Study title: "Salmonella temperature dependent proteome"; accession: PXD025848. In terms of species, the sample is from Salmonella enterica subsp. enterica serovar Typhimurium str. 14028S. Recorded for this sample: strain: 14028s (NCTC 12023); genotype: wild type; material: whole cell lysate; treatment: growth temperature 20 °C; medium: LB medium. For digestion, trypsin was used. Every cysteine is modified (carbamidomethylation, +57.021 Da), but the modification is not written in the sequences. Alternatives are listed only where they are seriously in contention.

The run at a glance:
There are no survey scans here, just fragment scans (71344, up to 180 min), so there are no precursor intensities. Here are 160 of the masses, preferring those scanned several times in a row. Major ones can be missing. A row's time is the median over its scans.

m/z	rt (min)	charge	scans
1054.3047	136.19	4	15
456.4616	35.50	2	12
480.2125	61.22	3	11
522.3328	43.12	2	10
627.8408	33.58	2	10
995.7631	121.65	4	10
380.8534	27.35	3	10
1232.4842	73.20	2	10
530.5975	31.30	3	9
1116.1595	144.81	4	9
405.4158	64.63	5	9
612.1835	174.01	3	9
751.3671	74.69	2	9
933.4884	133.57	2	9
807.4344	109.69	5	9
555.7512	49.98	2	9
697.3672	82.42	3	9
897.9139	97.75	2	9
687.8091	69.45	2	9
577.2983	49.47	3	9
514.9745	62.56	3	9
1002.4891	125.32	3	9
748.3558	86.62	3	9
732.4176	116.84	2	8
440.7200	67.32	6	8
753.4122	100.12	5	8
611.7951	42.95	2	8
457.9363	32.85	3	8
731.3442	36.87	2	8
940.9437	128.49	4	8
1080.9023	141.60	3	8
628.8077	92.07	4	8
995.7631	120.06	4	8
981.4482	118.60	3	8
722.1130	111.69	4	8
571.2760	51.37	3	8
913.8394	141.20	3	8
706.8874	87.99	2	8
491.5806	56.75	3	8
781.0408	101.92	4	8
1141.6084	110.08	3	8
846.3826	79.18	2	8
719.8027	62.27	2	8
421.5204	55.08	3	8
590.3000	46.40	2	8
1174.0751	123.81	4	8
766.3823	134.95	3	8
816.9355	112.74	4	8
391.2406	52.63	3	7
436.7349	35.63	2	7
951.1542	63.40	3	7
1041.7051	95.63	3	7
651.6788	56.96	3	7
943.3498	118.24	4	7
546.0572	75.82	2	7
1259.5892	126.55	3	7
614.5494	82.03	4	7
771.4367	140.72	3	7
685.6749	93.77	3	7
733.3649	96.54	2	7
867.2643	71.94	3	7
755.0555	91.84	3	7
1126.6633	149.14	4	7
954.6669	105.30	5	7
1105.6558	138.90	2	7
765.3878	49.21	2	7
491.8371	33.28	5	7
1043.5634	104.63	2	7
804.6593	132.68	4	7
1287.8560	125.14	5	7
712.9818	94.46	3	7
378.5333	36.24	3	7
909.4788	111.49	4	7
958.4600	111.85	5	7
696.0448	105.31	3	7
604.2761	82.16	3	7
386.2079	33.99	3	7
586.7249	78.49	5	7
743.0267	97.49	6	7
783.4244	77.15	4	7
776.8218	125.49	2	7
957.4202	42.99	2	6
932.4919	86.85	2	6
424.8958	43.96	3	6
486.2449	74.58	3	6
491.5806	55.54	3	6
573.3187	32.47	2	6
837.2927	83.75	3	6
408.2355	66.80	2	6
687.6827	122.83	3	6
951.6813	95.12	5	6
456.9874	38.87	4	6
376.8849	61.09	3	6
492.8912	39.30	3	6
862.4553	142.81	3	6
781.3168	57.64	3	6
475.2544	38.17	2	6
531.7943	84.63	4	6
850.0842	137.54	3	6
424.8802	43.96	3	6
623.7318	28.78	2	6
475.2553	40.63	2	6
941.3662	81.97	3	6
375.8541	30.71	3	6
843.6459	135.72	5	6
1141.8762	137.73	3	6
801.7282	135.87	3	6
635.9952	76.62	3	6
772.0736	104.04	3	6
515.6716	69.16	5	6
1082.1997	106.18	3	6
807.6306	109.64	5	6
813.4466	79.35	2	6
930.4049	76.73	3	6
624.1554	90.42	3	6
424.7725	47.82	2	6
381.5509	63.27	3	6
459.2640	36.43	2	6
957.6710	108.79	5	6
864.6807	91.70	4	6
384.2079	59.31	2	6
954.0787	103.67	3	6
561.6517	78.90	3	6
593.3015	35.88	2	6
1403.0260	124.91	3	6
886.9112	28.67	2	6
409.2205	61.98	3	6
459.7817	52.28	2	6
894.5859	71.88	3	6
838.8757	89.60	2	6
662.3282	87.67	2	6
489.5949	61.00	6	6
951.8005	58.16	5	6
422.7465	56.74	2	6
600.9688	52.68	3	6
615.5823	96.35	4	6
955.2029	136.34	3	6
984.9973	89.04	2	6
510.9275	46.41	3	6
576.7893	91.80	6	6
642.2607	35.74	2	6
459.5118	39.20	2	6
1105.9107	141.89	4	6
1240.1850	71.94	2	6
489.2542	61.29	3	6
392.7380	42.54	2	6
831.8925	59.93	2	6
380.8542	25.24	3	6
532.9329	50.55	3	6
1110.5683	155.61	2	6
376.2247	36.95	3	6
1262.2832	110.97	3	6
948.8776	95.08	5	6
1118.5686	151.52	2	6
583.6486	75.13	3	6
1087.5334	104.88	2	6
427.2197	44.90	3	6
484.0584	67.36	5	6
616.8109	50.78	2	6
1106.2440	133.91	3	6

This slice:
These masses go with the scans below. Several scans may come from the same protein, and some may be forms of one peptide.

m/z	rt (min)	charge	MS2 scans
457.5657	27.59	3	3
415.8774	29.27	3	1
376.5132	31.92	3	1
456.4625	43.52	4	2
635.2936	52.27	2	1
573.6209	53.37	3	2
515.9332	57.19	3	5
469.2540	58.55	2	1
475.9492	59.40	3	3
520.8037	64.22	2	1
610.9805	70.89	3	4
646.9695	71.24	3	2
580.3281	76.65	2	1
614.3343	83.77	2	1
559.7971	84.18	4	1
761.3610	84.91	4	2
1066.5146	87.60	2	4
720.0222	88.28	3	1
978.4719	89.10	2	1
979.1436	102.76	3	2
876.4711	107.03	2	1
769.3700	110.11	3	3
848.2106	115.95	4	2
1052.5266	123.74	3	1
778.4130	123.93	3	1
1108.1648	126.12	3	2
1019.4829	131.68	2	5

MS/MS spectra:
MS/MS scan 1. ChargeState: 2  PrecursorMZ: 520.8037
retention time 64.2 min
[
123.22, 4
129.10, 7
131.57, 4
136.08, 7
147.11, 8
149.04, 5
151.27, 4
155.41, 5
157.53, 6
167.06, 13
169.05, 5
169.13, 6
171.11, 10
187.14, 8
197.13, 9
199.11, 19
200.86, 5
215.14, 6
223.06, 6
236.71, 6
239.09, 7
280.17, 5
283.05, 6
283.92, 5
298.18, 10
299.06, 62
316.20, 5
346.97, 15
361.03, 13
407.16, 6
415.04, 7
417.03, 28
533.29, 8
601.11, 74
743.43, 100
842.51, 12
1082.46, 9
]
Possible identities:
* TPVPLGVTEK (90%)
Source protein: Der GTPase-activating protein YihI (yihI, P0A2N8)
Peaks accounted for:
y1 147.11
y5 533.29
y7 743.43
y8 842.51
b2 199.11
b3 298.18
y1-H2O 129.10
b3-H2O 280.17
a2 171.11

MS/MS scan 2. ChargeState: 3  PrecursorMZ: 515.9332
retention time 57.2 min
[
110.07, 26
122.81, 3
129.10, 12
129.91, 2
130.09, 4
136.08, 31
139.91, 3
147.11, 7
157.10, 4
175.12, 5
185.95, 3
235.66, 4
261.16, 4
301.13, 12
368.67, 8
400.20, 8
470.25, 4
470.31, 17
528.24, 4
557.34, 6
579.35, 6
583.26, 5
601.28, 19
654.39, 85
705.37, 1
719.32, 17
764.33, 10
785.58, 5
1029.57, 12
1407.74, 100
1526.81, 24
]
Possible identities:
* YHVSNYQPSPVVR (99%)
Source protein: Oxidative stress defense protein (yggE, A0A0F6B6G5)
Peaks accounted for:
y1 175.12
y4 470.31
y4++ 235.66
y5 557.34
y6 654.39
b2 301.13
b3 400.20
b5 601.28
b6 764.33
b5-H2O 583.26
H immonium 110.07
Y immonium 136.08

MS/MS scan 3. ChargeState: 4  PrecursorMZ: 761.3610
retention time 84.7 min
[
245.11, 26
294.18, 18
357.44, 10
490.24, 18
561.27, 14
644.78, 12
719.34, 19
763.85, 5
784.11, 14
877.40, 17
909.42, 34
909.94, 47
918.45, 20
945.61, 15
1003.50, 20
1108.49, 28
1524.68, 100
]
Possible identities:
* YRDERYPTQSPMPLTVACASPEMASGK (60%)
Source protein: Ribonuclease E (rne, A0A0F6B021), if the peptide is right
Peaks accounted for:
y7 719.34
y9 877.40
y11 1108.49
b12 1524.68
b15++ 918.45
b17++ 1003.50
b15-H2O++ 909.42
b15-NH3++ 909.94

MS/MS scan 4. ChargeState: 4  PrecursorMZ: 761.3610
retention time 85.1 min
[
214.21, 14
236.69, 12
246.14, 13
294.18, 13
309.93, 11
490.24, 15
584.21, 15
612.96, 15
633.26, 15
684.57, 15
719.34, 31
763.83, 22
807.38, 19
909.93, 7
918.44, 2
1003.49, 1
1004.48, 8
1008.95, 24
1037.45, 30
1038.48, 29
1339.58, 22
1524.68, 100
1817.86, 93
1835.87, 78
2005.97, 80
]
Possible identities:
* YRDERYPTQSPMPLTVACASPEMASGK (60%)
Source protein: Ribonuclease E (rne, A0A0F6B021), if the peptide is right
Peaks accounted for:
y7 719.34
y10 1037.45
b12 1524.68
b15 1835.87
b15++ 918.44
b17 2005.97
b17++ 1003.49
b15-H2O 1817.86
b15-NH3++ 909.93

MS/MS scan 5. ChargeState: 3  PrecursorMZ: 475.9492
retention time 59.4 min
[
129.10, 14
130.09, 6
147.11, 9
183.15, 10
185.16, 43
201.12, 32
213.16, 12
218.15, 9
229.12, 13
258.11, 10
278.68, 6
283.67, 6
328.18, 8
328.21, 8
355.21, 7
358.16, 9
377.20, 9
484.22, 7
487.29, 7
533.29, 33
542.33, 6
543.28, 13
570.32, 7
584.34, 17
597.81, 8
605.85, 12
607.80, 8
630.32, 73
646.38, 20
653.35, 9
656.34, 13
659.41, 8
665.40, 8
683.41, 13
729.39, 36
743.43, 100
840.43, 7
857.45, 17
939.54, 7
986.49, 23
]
Possible identities:
* IGSKTPVPLGVTEK (50%)
* LGSKTPVPLGVTEK (50%)
Leucine and isoleucine cannot be told apart here.
Source protein: Der GTPase-activating protein YihI (yihI, P0A2N8)
Peaks accounted for (best match):
y1 147.11
y3 377.20
y5 533.29
y6 646.38
y7 743.43
y9 939.54
b5 487.29
b6 584.34
b7 683.41
y1-H2O 129.10
y1-NH3 130.09
b6-H2O++ 283.67
b7-H2O 665.40
Another precursor seems to contribute: LVDIEQVSSTHAK/3 at m/z 476.26, with b2 213.16, y2 218.15, b3 328.18, y3 355.21, y6 630.32, y7 729.39, y8 857.45, y9 986.49

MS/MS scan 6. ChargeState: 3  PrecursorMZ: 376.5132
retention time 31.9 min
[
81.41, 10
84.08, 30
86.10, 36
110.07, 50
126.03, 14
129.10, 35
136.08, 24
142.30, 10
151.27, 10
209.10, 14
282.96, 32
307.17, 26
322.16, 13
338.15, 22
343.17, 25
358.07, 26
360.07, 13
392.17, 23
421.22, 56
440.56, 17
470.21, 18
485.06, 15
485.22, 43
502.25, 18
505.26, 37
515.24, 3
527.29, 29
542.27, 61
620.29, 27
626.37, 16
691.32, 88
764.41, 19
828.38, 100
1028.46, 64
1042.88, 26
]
Possible identities:
* VAEHADICGR (99%)
Source protein: Isoleucine--tRNA ligase (ileS, Q8ZRZ0)
Peaks accounted for:
y3 392.17
y4 505.26
y5 620.29
y6 691.32
y7 828.38
y9 1028.46
y8-H2O++ 470.21
int HA 209.10
int AEH 338.15
L/I immonium 86.10
H immonium 110.07
Another precursor seems to contribute: RADIAVHSMK/3 at m/z 376.54, with b3 343.17, y4 502.25, b5 527.29, b6 626.37

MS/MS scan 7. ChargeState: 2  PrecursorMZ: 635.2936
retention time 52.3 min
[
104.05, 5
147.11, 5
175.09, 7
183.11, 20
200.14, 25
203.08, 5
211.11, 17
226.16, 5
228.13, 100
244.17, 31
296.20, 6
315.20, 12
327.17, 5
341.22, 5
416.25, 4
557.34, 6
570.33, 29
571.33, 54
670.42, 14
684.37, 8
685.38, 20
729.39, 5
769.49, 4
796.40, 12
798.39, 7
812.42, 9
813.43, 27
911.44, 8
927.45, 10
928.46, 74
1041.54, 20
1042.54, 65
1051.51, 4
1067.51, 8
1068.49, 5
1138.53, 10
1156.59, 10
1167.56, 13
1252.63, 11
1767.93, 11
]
Possible identities:
* MASGANYEAIDK (45%)
* MASGANYEALDK (45%)
Leucine and isoleucine cannot be told apart here.
Source protein: Lysozyme inhibitor (pliC, A0A0F6B0F8)
Peaks accounted for (best match):
y1 147.11
y10 1067.51
y11 1138.53
b2 203.08
a2 175.09
M immonium 104.05
Another precursor seems to contribute: LNIDQNPGTAPK/2 at m/z 634.34, with b2 228.13, y2 244.17, y3 315.20, b3 341.22, y4 416.25, y6 570.33, y8 812.42, y9 927.45

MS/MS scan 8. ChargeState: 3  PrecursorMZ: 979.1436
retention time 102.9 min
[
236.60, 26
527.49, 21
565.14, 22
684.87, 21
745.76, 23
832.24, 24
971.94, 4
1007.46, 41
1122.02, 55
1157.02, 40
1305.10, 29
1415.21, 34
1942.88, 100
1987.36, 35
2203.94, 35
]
Possible identities:
* VDLPVVADIAPEQDDSVEPRDNTGMPR (60%)
Source protein: Ribonuclease E (rne, A0A0F6B021), if the peptide is right
Peaks accounted for:
y17 1942.88
y17++ 971.94
y18++ 1007.46
y21++ 1157.02

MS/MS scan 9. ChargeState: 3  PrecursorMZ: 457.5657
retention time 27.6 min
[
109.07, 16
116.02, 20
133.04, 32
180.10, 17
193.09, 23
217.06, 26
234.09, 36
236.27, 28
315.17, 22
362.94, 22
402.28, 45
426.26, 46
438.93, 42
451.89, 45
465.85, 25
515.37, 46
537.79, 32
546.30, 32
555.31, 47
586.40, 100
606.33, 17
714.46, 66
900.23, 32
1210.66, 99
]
Possible identities:
* CTEEHQAIVRK (99%)
Source protein: DUF469 domain-containing protein (yggL, A0A0F6B6L2)
Peaks accounted for:
y3 402.28
y4 515.37
y5 586.40
y6 714.46
y7++ 426.26
y9++ 555.31
y10 1210.66
y9-H2O++ 546.30
a1 133.04
a2 234.09
parent-NH3+++ 451.89

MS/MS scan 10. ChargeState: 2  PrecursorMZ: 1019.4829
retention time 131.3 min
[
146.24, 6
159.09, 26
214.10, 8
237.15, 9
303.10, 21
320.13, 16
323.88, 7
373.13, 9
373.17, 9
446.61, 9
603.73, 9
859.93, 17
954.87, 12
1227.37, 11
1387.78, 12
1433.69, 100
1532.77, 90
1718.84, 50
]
Possible identities:
* NLEEVRTSELFDVWWD (60%)
Source protein: DUF469 domain-containing protein (yggL, A0A0F6B6L2), if the peptide is right
Peaks accounted for:
y2 320.13
b12 1433.69
b13 1532.77
b14 1718.84
b14++ 859.93
W immonium 159.09

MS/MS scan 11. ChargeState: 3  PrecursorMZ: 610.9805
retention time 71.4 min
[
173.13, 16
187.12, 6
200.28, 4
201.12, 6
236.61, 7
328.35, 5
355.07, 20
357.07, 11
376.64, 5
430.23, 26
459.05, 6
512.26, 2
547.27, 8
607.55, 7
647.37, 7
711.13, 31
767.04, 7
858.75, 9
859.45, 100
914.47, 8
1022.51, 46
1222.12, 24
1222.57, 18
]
Possible identities:
* LSEPTAEMIEKANELR (25%)
Source protein: DUF3800 domain-containing protein (GB085_04625, A0A3V1CFE3), if the peptide is right
Peaks accounted for:
y7 859.45
y7++ 430.23
b2 201.12
a2 173.13

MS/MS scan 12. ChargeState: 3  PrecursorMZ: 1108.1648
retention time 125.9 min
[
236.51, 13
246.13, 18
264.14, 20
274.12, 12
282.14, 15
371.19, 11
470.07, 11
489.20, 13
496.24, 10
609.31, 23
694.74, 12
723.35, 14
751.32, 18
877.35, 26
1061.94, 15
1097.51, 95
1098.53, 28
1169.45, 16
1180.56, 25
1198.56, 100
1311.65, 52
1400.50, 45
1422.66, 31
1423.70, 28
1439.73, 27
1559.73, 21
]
Possible identities:
* CIFCGLCEEACPTTAIQLTPDFELGEYK (90%)
Source protein: NADH-quinone oxidoreductase subunit I (nuoI, Q7CQ51)
Peaks accounted for:
y4 496.24
y9 1097.51
y10 1198.56
y11 1311.65
y12 1439.73
b2 274.12
b6 751.32
b9 1169.45
b11 1400.50
y10-H2O 1180.56
y12-NH3 1422.66
a2 246.13
int PTTA 371.19
int PDFE 489.20

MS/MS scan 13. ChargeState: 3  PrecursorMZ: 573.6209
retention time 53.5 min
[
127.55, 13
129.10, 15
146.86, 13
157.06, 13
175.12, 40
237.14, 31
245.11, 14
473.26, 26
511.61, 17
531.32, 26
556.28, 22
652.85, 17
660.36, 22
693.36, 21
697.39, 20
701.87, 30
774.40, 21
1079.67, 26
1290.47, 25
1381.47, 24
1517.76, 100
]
Possible identities:
* SNDVREPFNEDKLR (90%)
Source protein: Transcriptional repressor NrdR (nrdR, P0A2M1)
Peaks accounted for:
y1 175.12
y4 531.32
y5 660.36
y6 774.40
y11++ 701.87
y12 1517.76
y11-NH3++ 693.36

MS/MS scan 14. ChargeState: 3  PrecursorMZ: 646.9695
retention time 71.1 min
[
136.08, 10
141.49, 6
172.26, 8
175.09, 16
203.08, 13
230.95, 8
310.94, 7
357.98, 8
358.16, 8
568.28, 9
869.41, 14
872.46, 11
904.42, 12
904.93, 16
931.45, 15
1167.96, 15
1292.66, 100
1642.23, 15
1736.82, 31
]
Possible identities:
* MASGANYEAIDKNYTYK (30%)
* MASGANYEALDKNYTYK (30%)
Leucine and isoleucine cannot be told apart here.
Source protein: Lysozyme inhibitor (pliC, A0A0F6B0F8), if the peptide is right
Peaks accounted for (best match):
y7 931.45
y15 1736.82
y16++ 904.42
b2 203.08
a2 175.09
Y immonium 136.08

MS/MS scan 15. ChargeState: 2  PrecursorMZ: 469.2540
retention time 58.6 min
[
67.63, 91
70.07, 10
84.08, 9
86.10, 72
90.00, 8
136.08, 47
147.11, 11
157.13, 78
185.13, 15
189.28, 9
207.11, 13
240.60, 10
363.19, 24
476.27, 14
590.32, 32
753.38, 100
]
Possible identities:
* ALYNISEK (99%)
Source protein: Inner membrane protein (STM14_5404, A0A0F6BB32)
Peaks accounted for:
y1 147.11
y3 363.19
y4 476.27
y5 590.32
y6 753.38
b2 185.13
a2 157.13
K-NH3 immonium 84.08
L/I immonium 86.10
Y immonium 136.08

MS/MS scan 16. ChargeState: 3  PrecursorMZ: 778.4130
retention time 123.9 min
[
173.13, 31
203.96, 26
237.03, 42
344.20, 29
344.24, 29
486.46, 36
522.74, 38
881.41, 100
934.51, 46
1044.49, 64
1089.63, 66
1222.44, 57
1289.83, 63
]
Possible identities:
* (pyro)-QADERVAQYLSFLKQNQIAK (60%)
Source protein: a variant or close relative of Oxidative stress defense protein (yggE, A0A0F6B6G5), if the peptide is right
Peaks accounted for:
y9 1089.63
b8 881.41
b9 1044.49
b9++ 522.74

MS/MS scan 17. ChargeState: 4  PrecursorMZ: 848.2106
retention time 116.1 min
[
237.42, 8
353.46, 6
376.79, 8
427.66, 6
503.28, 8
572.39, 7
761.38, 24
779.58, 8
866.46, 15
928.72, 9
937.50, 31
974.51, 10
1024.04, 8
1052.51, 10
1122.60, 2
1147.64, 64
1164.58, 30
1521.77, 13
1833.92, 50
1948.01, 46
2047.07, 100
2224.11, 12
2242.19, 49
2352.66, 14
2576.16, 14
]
Possible identities:
* LIEEEALKENTQEVHAIVPVPIASYLLNEK (60%)
Source protein: Ribonuclease E (rne, A0A0F6B021), if the peptide is right
Peaks accounted for:
y4 503.28
y7 866.46
y8 937.50
y10 1147.64
b17 1948.01
b17++ 974.51
b18 2047.07
b18++ 1024.04

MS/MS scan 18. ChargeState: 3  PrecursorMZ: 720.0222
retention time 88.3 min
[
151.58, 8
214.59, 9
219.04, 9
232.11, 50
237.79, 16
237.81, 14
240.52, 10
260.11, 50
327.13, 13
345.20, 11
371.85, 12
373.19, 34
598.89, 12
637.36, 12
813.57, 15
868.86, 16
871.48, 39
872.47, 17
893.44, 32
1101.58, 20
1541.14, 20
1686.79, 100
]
Possible identities:
* CVIVPNDQMETPHYSVLR (90%)
Source protein: Ribonuclease E (rne, A0A0F6B021)
Peaks accounted for:
y5 637.36
y7 871.48
y9 1101.58
y14 1686.79
y15++ 893.44
b2 260.11
b3 373.19
a2 232.11
a3 345.20
int PND 327.13

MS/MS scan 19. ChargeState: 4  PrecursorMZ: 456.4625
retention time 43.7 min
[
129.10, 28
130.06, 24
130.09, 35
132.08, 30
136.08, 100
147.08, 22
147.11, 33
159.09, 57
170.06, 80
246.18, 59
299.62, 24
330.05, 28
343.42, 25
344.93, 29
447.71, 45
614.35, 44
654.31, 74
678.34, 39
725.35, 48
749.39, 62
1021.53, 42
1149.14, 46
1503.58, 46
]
Possible identities: unknown

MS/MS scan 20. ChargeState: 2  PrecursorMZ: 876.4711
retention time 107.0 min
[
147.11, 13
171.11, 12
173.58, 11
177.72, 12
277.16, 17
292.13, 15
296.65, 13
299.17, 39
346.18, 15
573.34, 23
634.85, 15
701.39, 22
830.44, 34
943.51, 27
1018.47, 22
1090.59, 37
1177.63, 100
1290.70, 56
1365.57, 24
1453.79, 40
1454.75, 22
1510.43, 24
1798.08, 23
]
Possible identities:
* VAQYLSFLEQNQIAK (99%)
Source protein: Oxidative stress defense protein (yggE, A0A0F6B6G5)
Peaks accounted for:
y1 147.11
y5 573.34
y6 701.39
y7 830.44
y8 943.51
y9 1090.59
y10 1177.63
y11 1290.70
y12 1453.79
b2 171.11
b3 299.17
int YL 277.16
int QY 292.13

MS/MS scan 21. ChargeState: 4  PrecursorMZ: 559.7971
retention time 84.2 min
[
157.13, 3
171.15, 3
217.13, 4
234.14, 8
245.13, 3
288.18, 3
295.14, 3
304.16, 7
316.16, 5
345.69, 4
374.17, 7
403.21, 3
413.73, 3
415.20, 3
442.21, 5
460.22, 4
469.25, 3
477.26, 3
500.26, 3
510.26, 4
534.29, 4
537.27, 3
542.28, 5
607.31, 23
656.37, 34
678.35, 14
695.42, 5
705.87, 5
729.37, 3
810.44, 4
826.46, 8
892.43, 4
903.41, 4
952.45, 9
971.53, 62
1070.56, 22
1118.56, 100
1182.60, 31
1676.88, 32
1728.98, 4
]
Possible identities:
* ALEKRPVSADDVEMALNHIK (75%)
Source protein: Transcriptional repressor NrdR (nrdR, P0A2M1), if the peptide is right
Peaks accounted for:
y7 826.46
y7++ 413.73
b6 695.42
b10++ 534.29
b11 1182.60
b13++ 705.87
y8-H2O++ 469.25
a2 157.13

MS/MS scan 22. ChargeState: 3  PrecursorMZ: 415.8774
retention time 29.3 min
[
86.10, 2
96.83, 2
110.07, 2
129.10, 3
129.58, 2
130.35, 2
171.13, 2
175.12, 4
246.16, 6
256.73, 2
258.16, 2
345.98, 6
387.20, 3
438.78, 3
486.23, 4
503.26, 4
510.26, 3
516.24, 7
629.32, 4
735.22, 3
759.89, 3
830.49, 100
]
Possible identities:
* TREELNQEAR (99%)
Source protein: Der GTPase-activating protein YihI (yihI, P0A2N8)
Peaks accounted for:
y1 175.12
y2 246.16
y4 503.26
b2 258.16
b3 387.20
b4 516.24
b5 629.32
y4-NH3 486.23
L/I immonium 86.10

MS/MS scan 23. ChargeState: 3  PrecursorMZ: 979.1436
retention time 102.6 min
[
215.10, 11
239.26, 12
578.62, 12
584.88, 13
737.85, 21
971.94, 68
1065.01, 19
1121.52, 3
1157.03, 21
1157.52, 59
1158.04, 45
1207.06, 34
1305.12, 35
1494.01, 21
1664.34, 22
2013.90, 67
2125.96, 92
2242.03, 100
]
Possible identities:
* VDLPVVADIAPEQDDSVEPRDNTGMPR (60%)
Source protein: Ribonuclease E (rne, A0A0F6B021), if the peptide is right
Peaks accounted for:
y17++ 971.94
y18 2013.90
y20 2242.03
y20++ 1121.52
y21++ 1157.03
b2 215.10
b20-NH3++ 1065.01

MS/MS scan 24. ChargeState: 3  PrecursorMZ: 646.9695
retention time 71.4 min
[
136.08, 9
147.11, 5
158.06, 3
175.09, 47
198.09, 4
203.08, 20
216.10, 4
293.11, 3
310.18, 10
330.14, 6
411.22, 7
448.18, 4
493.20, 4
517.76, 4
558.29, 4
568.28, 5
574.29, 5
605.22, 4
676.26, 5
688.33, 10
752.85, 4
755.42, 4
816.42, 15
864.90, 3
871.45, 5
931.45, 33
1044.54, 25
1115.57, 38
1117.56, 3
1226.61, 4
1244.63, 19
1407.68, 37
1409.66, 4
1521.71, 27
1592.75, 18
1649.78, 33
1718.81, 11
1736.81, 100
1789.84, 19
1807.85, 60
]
Possible identities:
* MASGANYEAIDKNYTYK (50%)
* MASGANYEALDKNYTYK (50%)
Leucine and isoleucine cannot be told apart here.
Source protein: Lysozyme inhibitor (pliC, A0A0F6B0F8)
Peaks accounted for (best match):
y1 147.11
y2 310.18
y3 411.22
y4 574.29
y5 688.33
y6 816.42
y7 931.45
y8 1044.54
y9 1115.57
y9++ 558.29
y10 1244.63
y11 1407.68
y12 1521.71
y13 1592.75
y14 1649.78
y15 1736.81
y16 1807.85
b2 203.08
y10-H2O 1226.61
y12-NH3++ 752.85
y15-H2O 1718.81
y16-H2O 1789.84
a2 175.09
int ASG-H2O 198.09
int ASG 216.10
int YE 293.11
int SGAN 330.14
Y immonium 136.08

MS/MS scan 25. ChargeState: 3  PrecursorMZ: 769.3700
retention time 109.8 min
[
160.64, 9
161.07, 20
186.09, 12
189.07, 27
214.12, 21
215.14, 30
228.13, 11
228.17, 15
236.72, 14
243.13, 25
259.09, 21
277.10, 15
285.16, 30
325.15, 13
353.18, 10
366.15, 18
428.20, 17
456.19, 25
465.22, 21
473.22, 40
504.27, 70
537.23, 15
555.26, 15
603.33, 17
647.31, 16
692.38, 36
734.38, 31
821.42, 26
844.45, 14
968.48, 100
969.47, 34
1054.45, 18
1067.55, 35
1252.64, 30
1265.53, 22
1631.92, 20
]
Possible identities: unidentified

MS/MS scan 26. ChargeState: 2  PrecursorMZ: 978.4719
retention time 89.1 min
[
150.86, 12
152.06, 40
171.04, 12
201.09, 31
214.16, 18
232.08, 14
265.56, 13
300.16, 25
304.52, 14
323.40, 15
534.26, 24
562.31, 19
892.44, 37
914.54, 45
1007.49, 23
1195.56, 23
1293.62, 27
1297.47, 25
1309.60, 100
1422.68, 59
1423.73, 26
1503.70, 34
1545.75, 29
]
Possible identities:
* AEVYALNTSDGTTAWQTK (90%)
Source protein: Outer membrane protein assembly factor BamB (bamB, H9L451)
Peaks accounted for:
y4 562.31
y8 892.44
y9 1007.49
y11 1195.56
y12 1309.60
y13 1422.68
b2 201.09
b3 300.16
b5 534.26

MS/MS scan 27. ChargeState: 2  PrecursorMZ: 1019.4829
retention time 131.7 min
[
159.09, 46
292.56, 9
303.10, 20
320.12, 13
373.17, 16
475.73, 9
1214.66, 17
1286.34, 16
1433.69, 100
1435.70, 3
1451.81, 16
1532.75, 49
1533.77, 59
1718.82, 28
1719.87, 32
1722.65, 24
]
Possible identities:
* NLEEVRTSELFDVWWD (60%)
Source protein: DUF469 domain-containing protein (yggL, A0A0F6B6L2), if the peptide is right
Peaks accounted for:
y2 320.12
b12 1433.69
b13 1532.75
b14 1718.82
int WW 373.17
W immonium 159.09

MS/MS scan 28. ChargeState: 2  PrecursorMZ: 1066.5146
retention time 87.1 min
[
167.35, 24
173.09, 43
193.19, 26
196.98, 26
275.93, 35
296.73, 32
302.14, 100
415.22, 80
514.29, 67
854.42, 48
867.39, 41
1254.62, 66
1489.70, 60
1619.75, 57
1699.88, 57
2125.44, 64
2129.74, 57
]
Possible identities:
* TAELVEGDDKPVLSNCSLAN (90%)
Source protein: Lysozyme inhibitor (pliC, A0A0F6B0F8)
Peaks accounted for:
y14 1489.70
b2 173.09
b3 302.14
b4 415.22
b5 514.29
b12 1254.62

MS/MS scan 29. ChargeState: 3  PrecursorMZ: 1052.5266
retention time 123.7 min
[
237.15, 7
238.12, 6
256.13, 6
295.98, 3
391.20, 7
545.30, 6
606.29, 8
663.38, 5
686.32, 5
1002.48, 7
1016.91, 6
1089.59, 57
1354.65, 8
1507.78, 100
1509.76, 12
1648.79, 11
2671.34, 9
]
Possible identities:
* YGLETANPVGPDGTYLPGTYPTLDGVNVFK (60%)
Source protein: Isoleucine--tRNA ligase (ileS, Q8ZRZ0), if the peptide is right
Peaks accounted for:
y6 663.38
y10 1089.59
y10++ 545.30
y14 1507.78
b10 1002.48
b16 1648.79
b14-H2O 1354.65
int PGT-H2O 238.12
int PGT 256.13

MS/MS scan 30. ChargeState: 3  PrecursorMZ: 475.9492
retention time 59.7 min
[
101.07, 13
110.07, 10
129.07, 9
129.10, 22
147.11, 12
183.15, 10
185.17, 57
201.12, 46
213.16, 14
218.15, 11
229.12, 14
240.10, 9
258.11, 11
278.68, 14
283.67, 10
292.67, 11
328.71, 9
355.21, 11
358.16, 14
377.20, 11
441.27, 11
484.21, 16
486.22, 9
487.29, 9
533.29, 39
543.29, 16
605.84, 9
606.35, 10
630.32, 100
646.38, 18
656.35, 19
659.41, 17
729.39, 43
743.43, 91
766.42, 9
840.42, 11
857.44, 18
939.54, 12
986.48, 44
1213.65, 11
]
Possible identities:
* IGSKTPVPLGVTEK (50%)
* LGSKTPVPLGVTEK (50%)
Leucine and isoleucine cannot be told apart here.
Source protein: Der GTPase-activating protein YihI (yihI, P0A2N8)
Peaks accounted for (best match):
y1 147.11
y3 377.20
y5 533.29
y6 646.38
y7 743.43
y9 939.54
b5 487.29
b6++ 292.67
y1-H2O 129.10
b6-H2O++ 283.67
Another precursor seems to contribute: LVDIEQVSSTHAK/3 at m/z 476.26, with b2 213.16, y2 218.15, y3 355.21, b4 441.27, y5 543.29, y6 630.32, y7 729.39

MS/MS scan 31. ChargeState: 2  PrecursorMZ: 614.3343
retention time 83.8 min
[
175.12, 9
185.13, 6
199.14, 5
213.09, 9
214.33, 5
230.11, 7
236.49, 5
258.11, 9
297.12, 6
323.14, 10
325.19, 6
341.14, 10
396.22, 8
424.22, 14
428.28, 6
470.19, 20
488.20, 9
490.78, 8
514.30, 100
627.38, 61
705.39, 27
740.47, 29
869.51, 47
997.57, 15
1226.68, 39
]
Possible identities:
* ETQELLPIER (99%)
Source protein: Isoleucine--tRNA ligase (ileS, Q8ZRZ0)
Peaks accounted for:
y1 175.12
y4 514.30
y5 627.38
y6 740.47
y7 869.51
y8 997.57
b4 488.20
b2-H2O 213.09
b3-H2O 341.14
b4-H2O 470.19
int TQ 230.11
int QE 258.11

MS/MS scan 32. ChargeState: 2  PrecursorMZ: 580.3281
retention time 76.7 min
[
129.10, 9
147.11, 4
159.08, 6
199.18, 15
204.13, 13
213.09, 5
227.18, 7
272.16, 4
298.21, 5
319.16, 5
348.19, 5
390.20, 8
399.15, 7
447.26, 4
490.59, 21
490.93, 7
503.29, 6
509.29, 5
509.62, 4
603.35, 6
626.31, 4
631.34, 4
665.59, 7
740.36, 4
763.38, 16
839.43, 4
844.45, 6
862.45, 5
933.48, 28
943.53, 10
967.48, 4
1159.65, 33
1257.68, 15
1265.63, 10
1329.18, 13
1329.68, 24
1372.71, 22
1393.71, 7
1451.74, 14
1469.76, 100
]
Possible identities:
* LIAVCGVVGSGK (99%)
Source protein: Phosphoribulokinase / uridine kinase family (STM14_5566, A0A0F6AW55)
Peaks accounted for:
y1 147.11
y2 204.13
y4 348.19
y5 447.26
y7 603.35
y8 763.38
y9 862.45
y10 933.48
b2 227.18
b3 298.21
y1-H2O 129.10
a2 199.18
parent 1159.65
Another precursor seems to contribute: TGIPDADKVNVQIADGK/3 at m/z 580.98, with b2 159.08, b3 272.16, y3 319.16, y4 390.20, y5 503.29, y8 844.45, y9 943.53, y12 1257.68, y13 1372.71, y14 1469.76

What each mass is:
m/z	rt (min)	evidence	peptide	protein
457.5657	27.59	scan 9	CTEEHQAIVRK	yggL
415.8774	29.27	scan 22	TREELNQEAR	yihI
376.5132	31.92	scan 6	VAEHADICGR	ileS
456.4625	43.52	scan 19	not assigned	-
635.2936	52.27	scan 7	MASGANYEAIDK (I or L uncertain)	pliC
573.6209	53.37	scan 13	SNDVREPFNEDKLR	nrdR
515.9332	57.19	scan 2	YHVSNYQPSPVVR	yggE
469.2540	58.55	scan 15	ALYNISEK	Inner membrane protein (A0A0F6BB32)
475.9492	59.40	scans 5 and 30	IGSKTPVPLGVTEK (I or L uncertain)	yihI
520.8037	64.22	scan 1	TPVPLGVTEK	yihI
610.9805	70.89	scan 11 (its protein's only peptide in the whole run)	LSEPTAEMIEKANELR (only a guess)	DUF3800 domain-containing protein (A0A3V1CFE3), if the peptide is right (rests on one peptide)
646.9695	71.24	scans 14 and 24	MASGANYEAIDKNYTYK (I or L uncertain)	pliC
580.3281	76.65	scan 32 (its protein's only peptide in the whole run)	LIAVCGVVGSGK	Phosphoribulokinase / uridine kinase family (A0A0F6AW55) (rests on one peptide)
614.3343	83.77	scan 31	ETQELLPIER	ileS
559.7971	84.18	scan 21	ALEKRPVSADDVEMALNHIK (uncertain)	nrdR, if the peptide is right
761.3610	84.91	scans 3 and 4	YRDERYPTQSPMPLTVACASPEMASGK (uncertain)	rne, if the peptide is right
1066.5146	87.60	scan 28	TAELVEGDDKPVLSNCSLAN	pliC
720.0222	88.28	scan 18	CVIVPNDQMETPHYSVLR	rne
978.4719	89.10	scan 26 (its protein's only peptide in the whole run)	AEVYALNTSDGTTAWQTK	bamB (rests on one peptide)
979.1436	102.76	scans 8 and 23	VDLPVVADIAPEQDDSVEPRDNTGMPR (uncertain)	rne, if the peptide is right
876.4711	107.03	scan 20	VAQYLSFLEQNQIAK	yggE
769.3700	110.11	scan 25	not assigned	-
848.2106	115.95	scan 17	LIEEEALKENTQEVHAIVPVPIASYLLNEK (uncertain)	rne, if the peptide is right
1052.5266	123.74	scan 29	YGLETANPVGPDGTYLPGTYPTLDGVNVFK (uncertain)	ileS, if the peptide is right
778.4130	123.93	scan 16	(pyro)-QADERVAQYLSFLKQNQIAK (uncertain)	a variant or close relative of yggE, if the peptide is right
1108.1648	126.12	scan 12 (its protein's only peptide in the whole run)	CIFCGLCEEACPTTAIQLTPDFELGEYK	nuoI (rests on one peptide)
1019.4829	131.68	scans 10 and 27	NLEEVRTSELFDVWWD (uncertain)	yggL, if the peptide is right

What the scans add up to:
- Scans 1, 5, 22 and 30: 3 peptides of Der GTPase-activating protein YihI (yihI, P0A2N8). These scans cover residues 20-29 and 66-79 of its 171 residues.
- Scans 2 and 20: 2 peptides of Oxidative stress defense protein (yggE, A0A0F6B6G5). These scans cover residues 69-83 and 188-200 of its 248 residues. Scan 16 may belong here too.
- Scans 6 and 31: 2 peptides of Isoleucine--tRNA ligase (ileS, Q8ZRZ0). These scans cover residues 481-490 and 920-929 of its 944 residues. Scan 29 may belong here too.
- Scans 7, 24 and 28: 3 peptides of Lysozyme inhibitor (pliC, A0A0F6B0F8). These scans cover residues 72-88 and 95-114 of its 114 residues. Scan 14 may belong here too.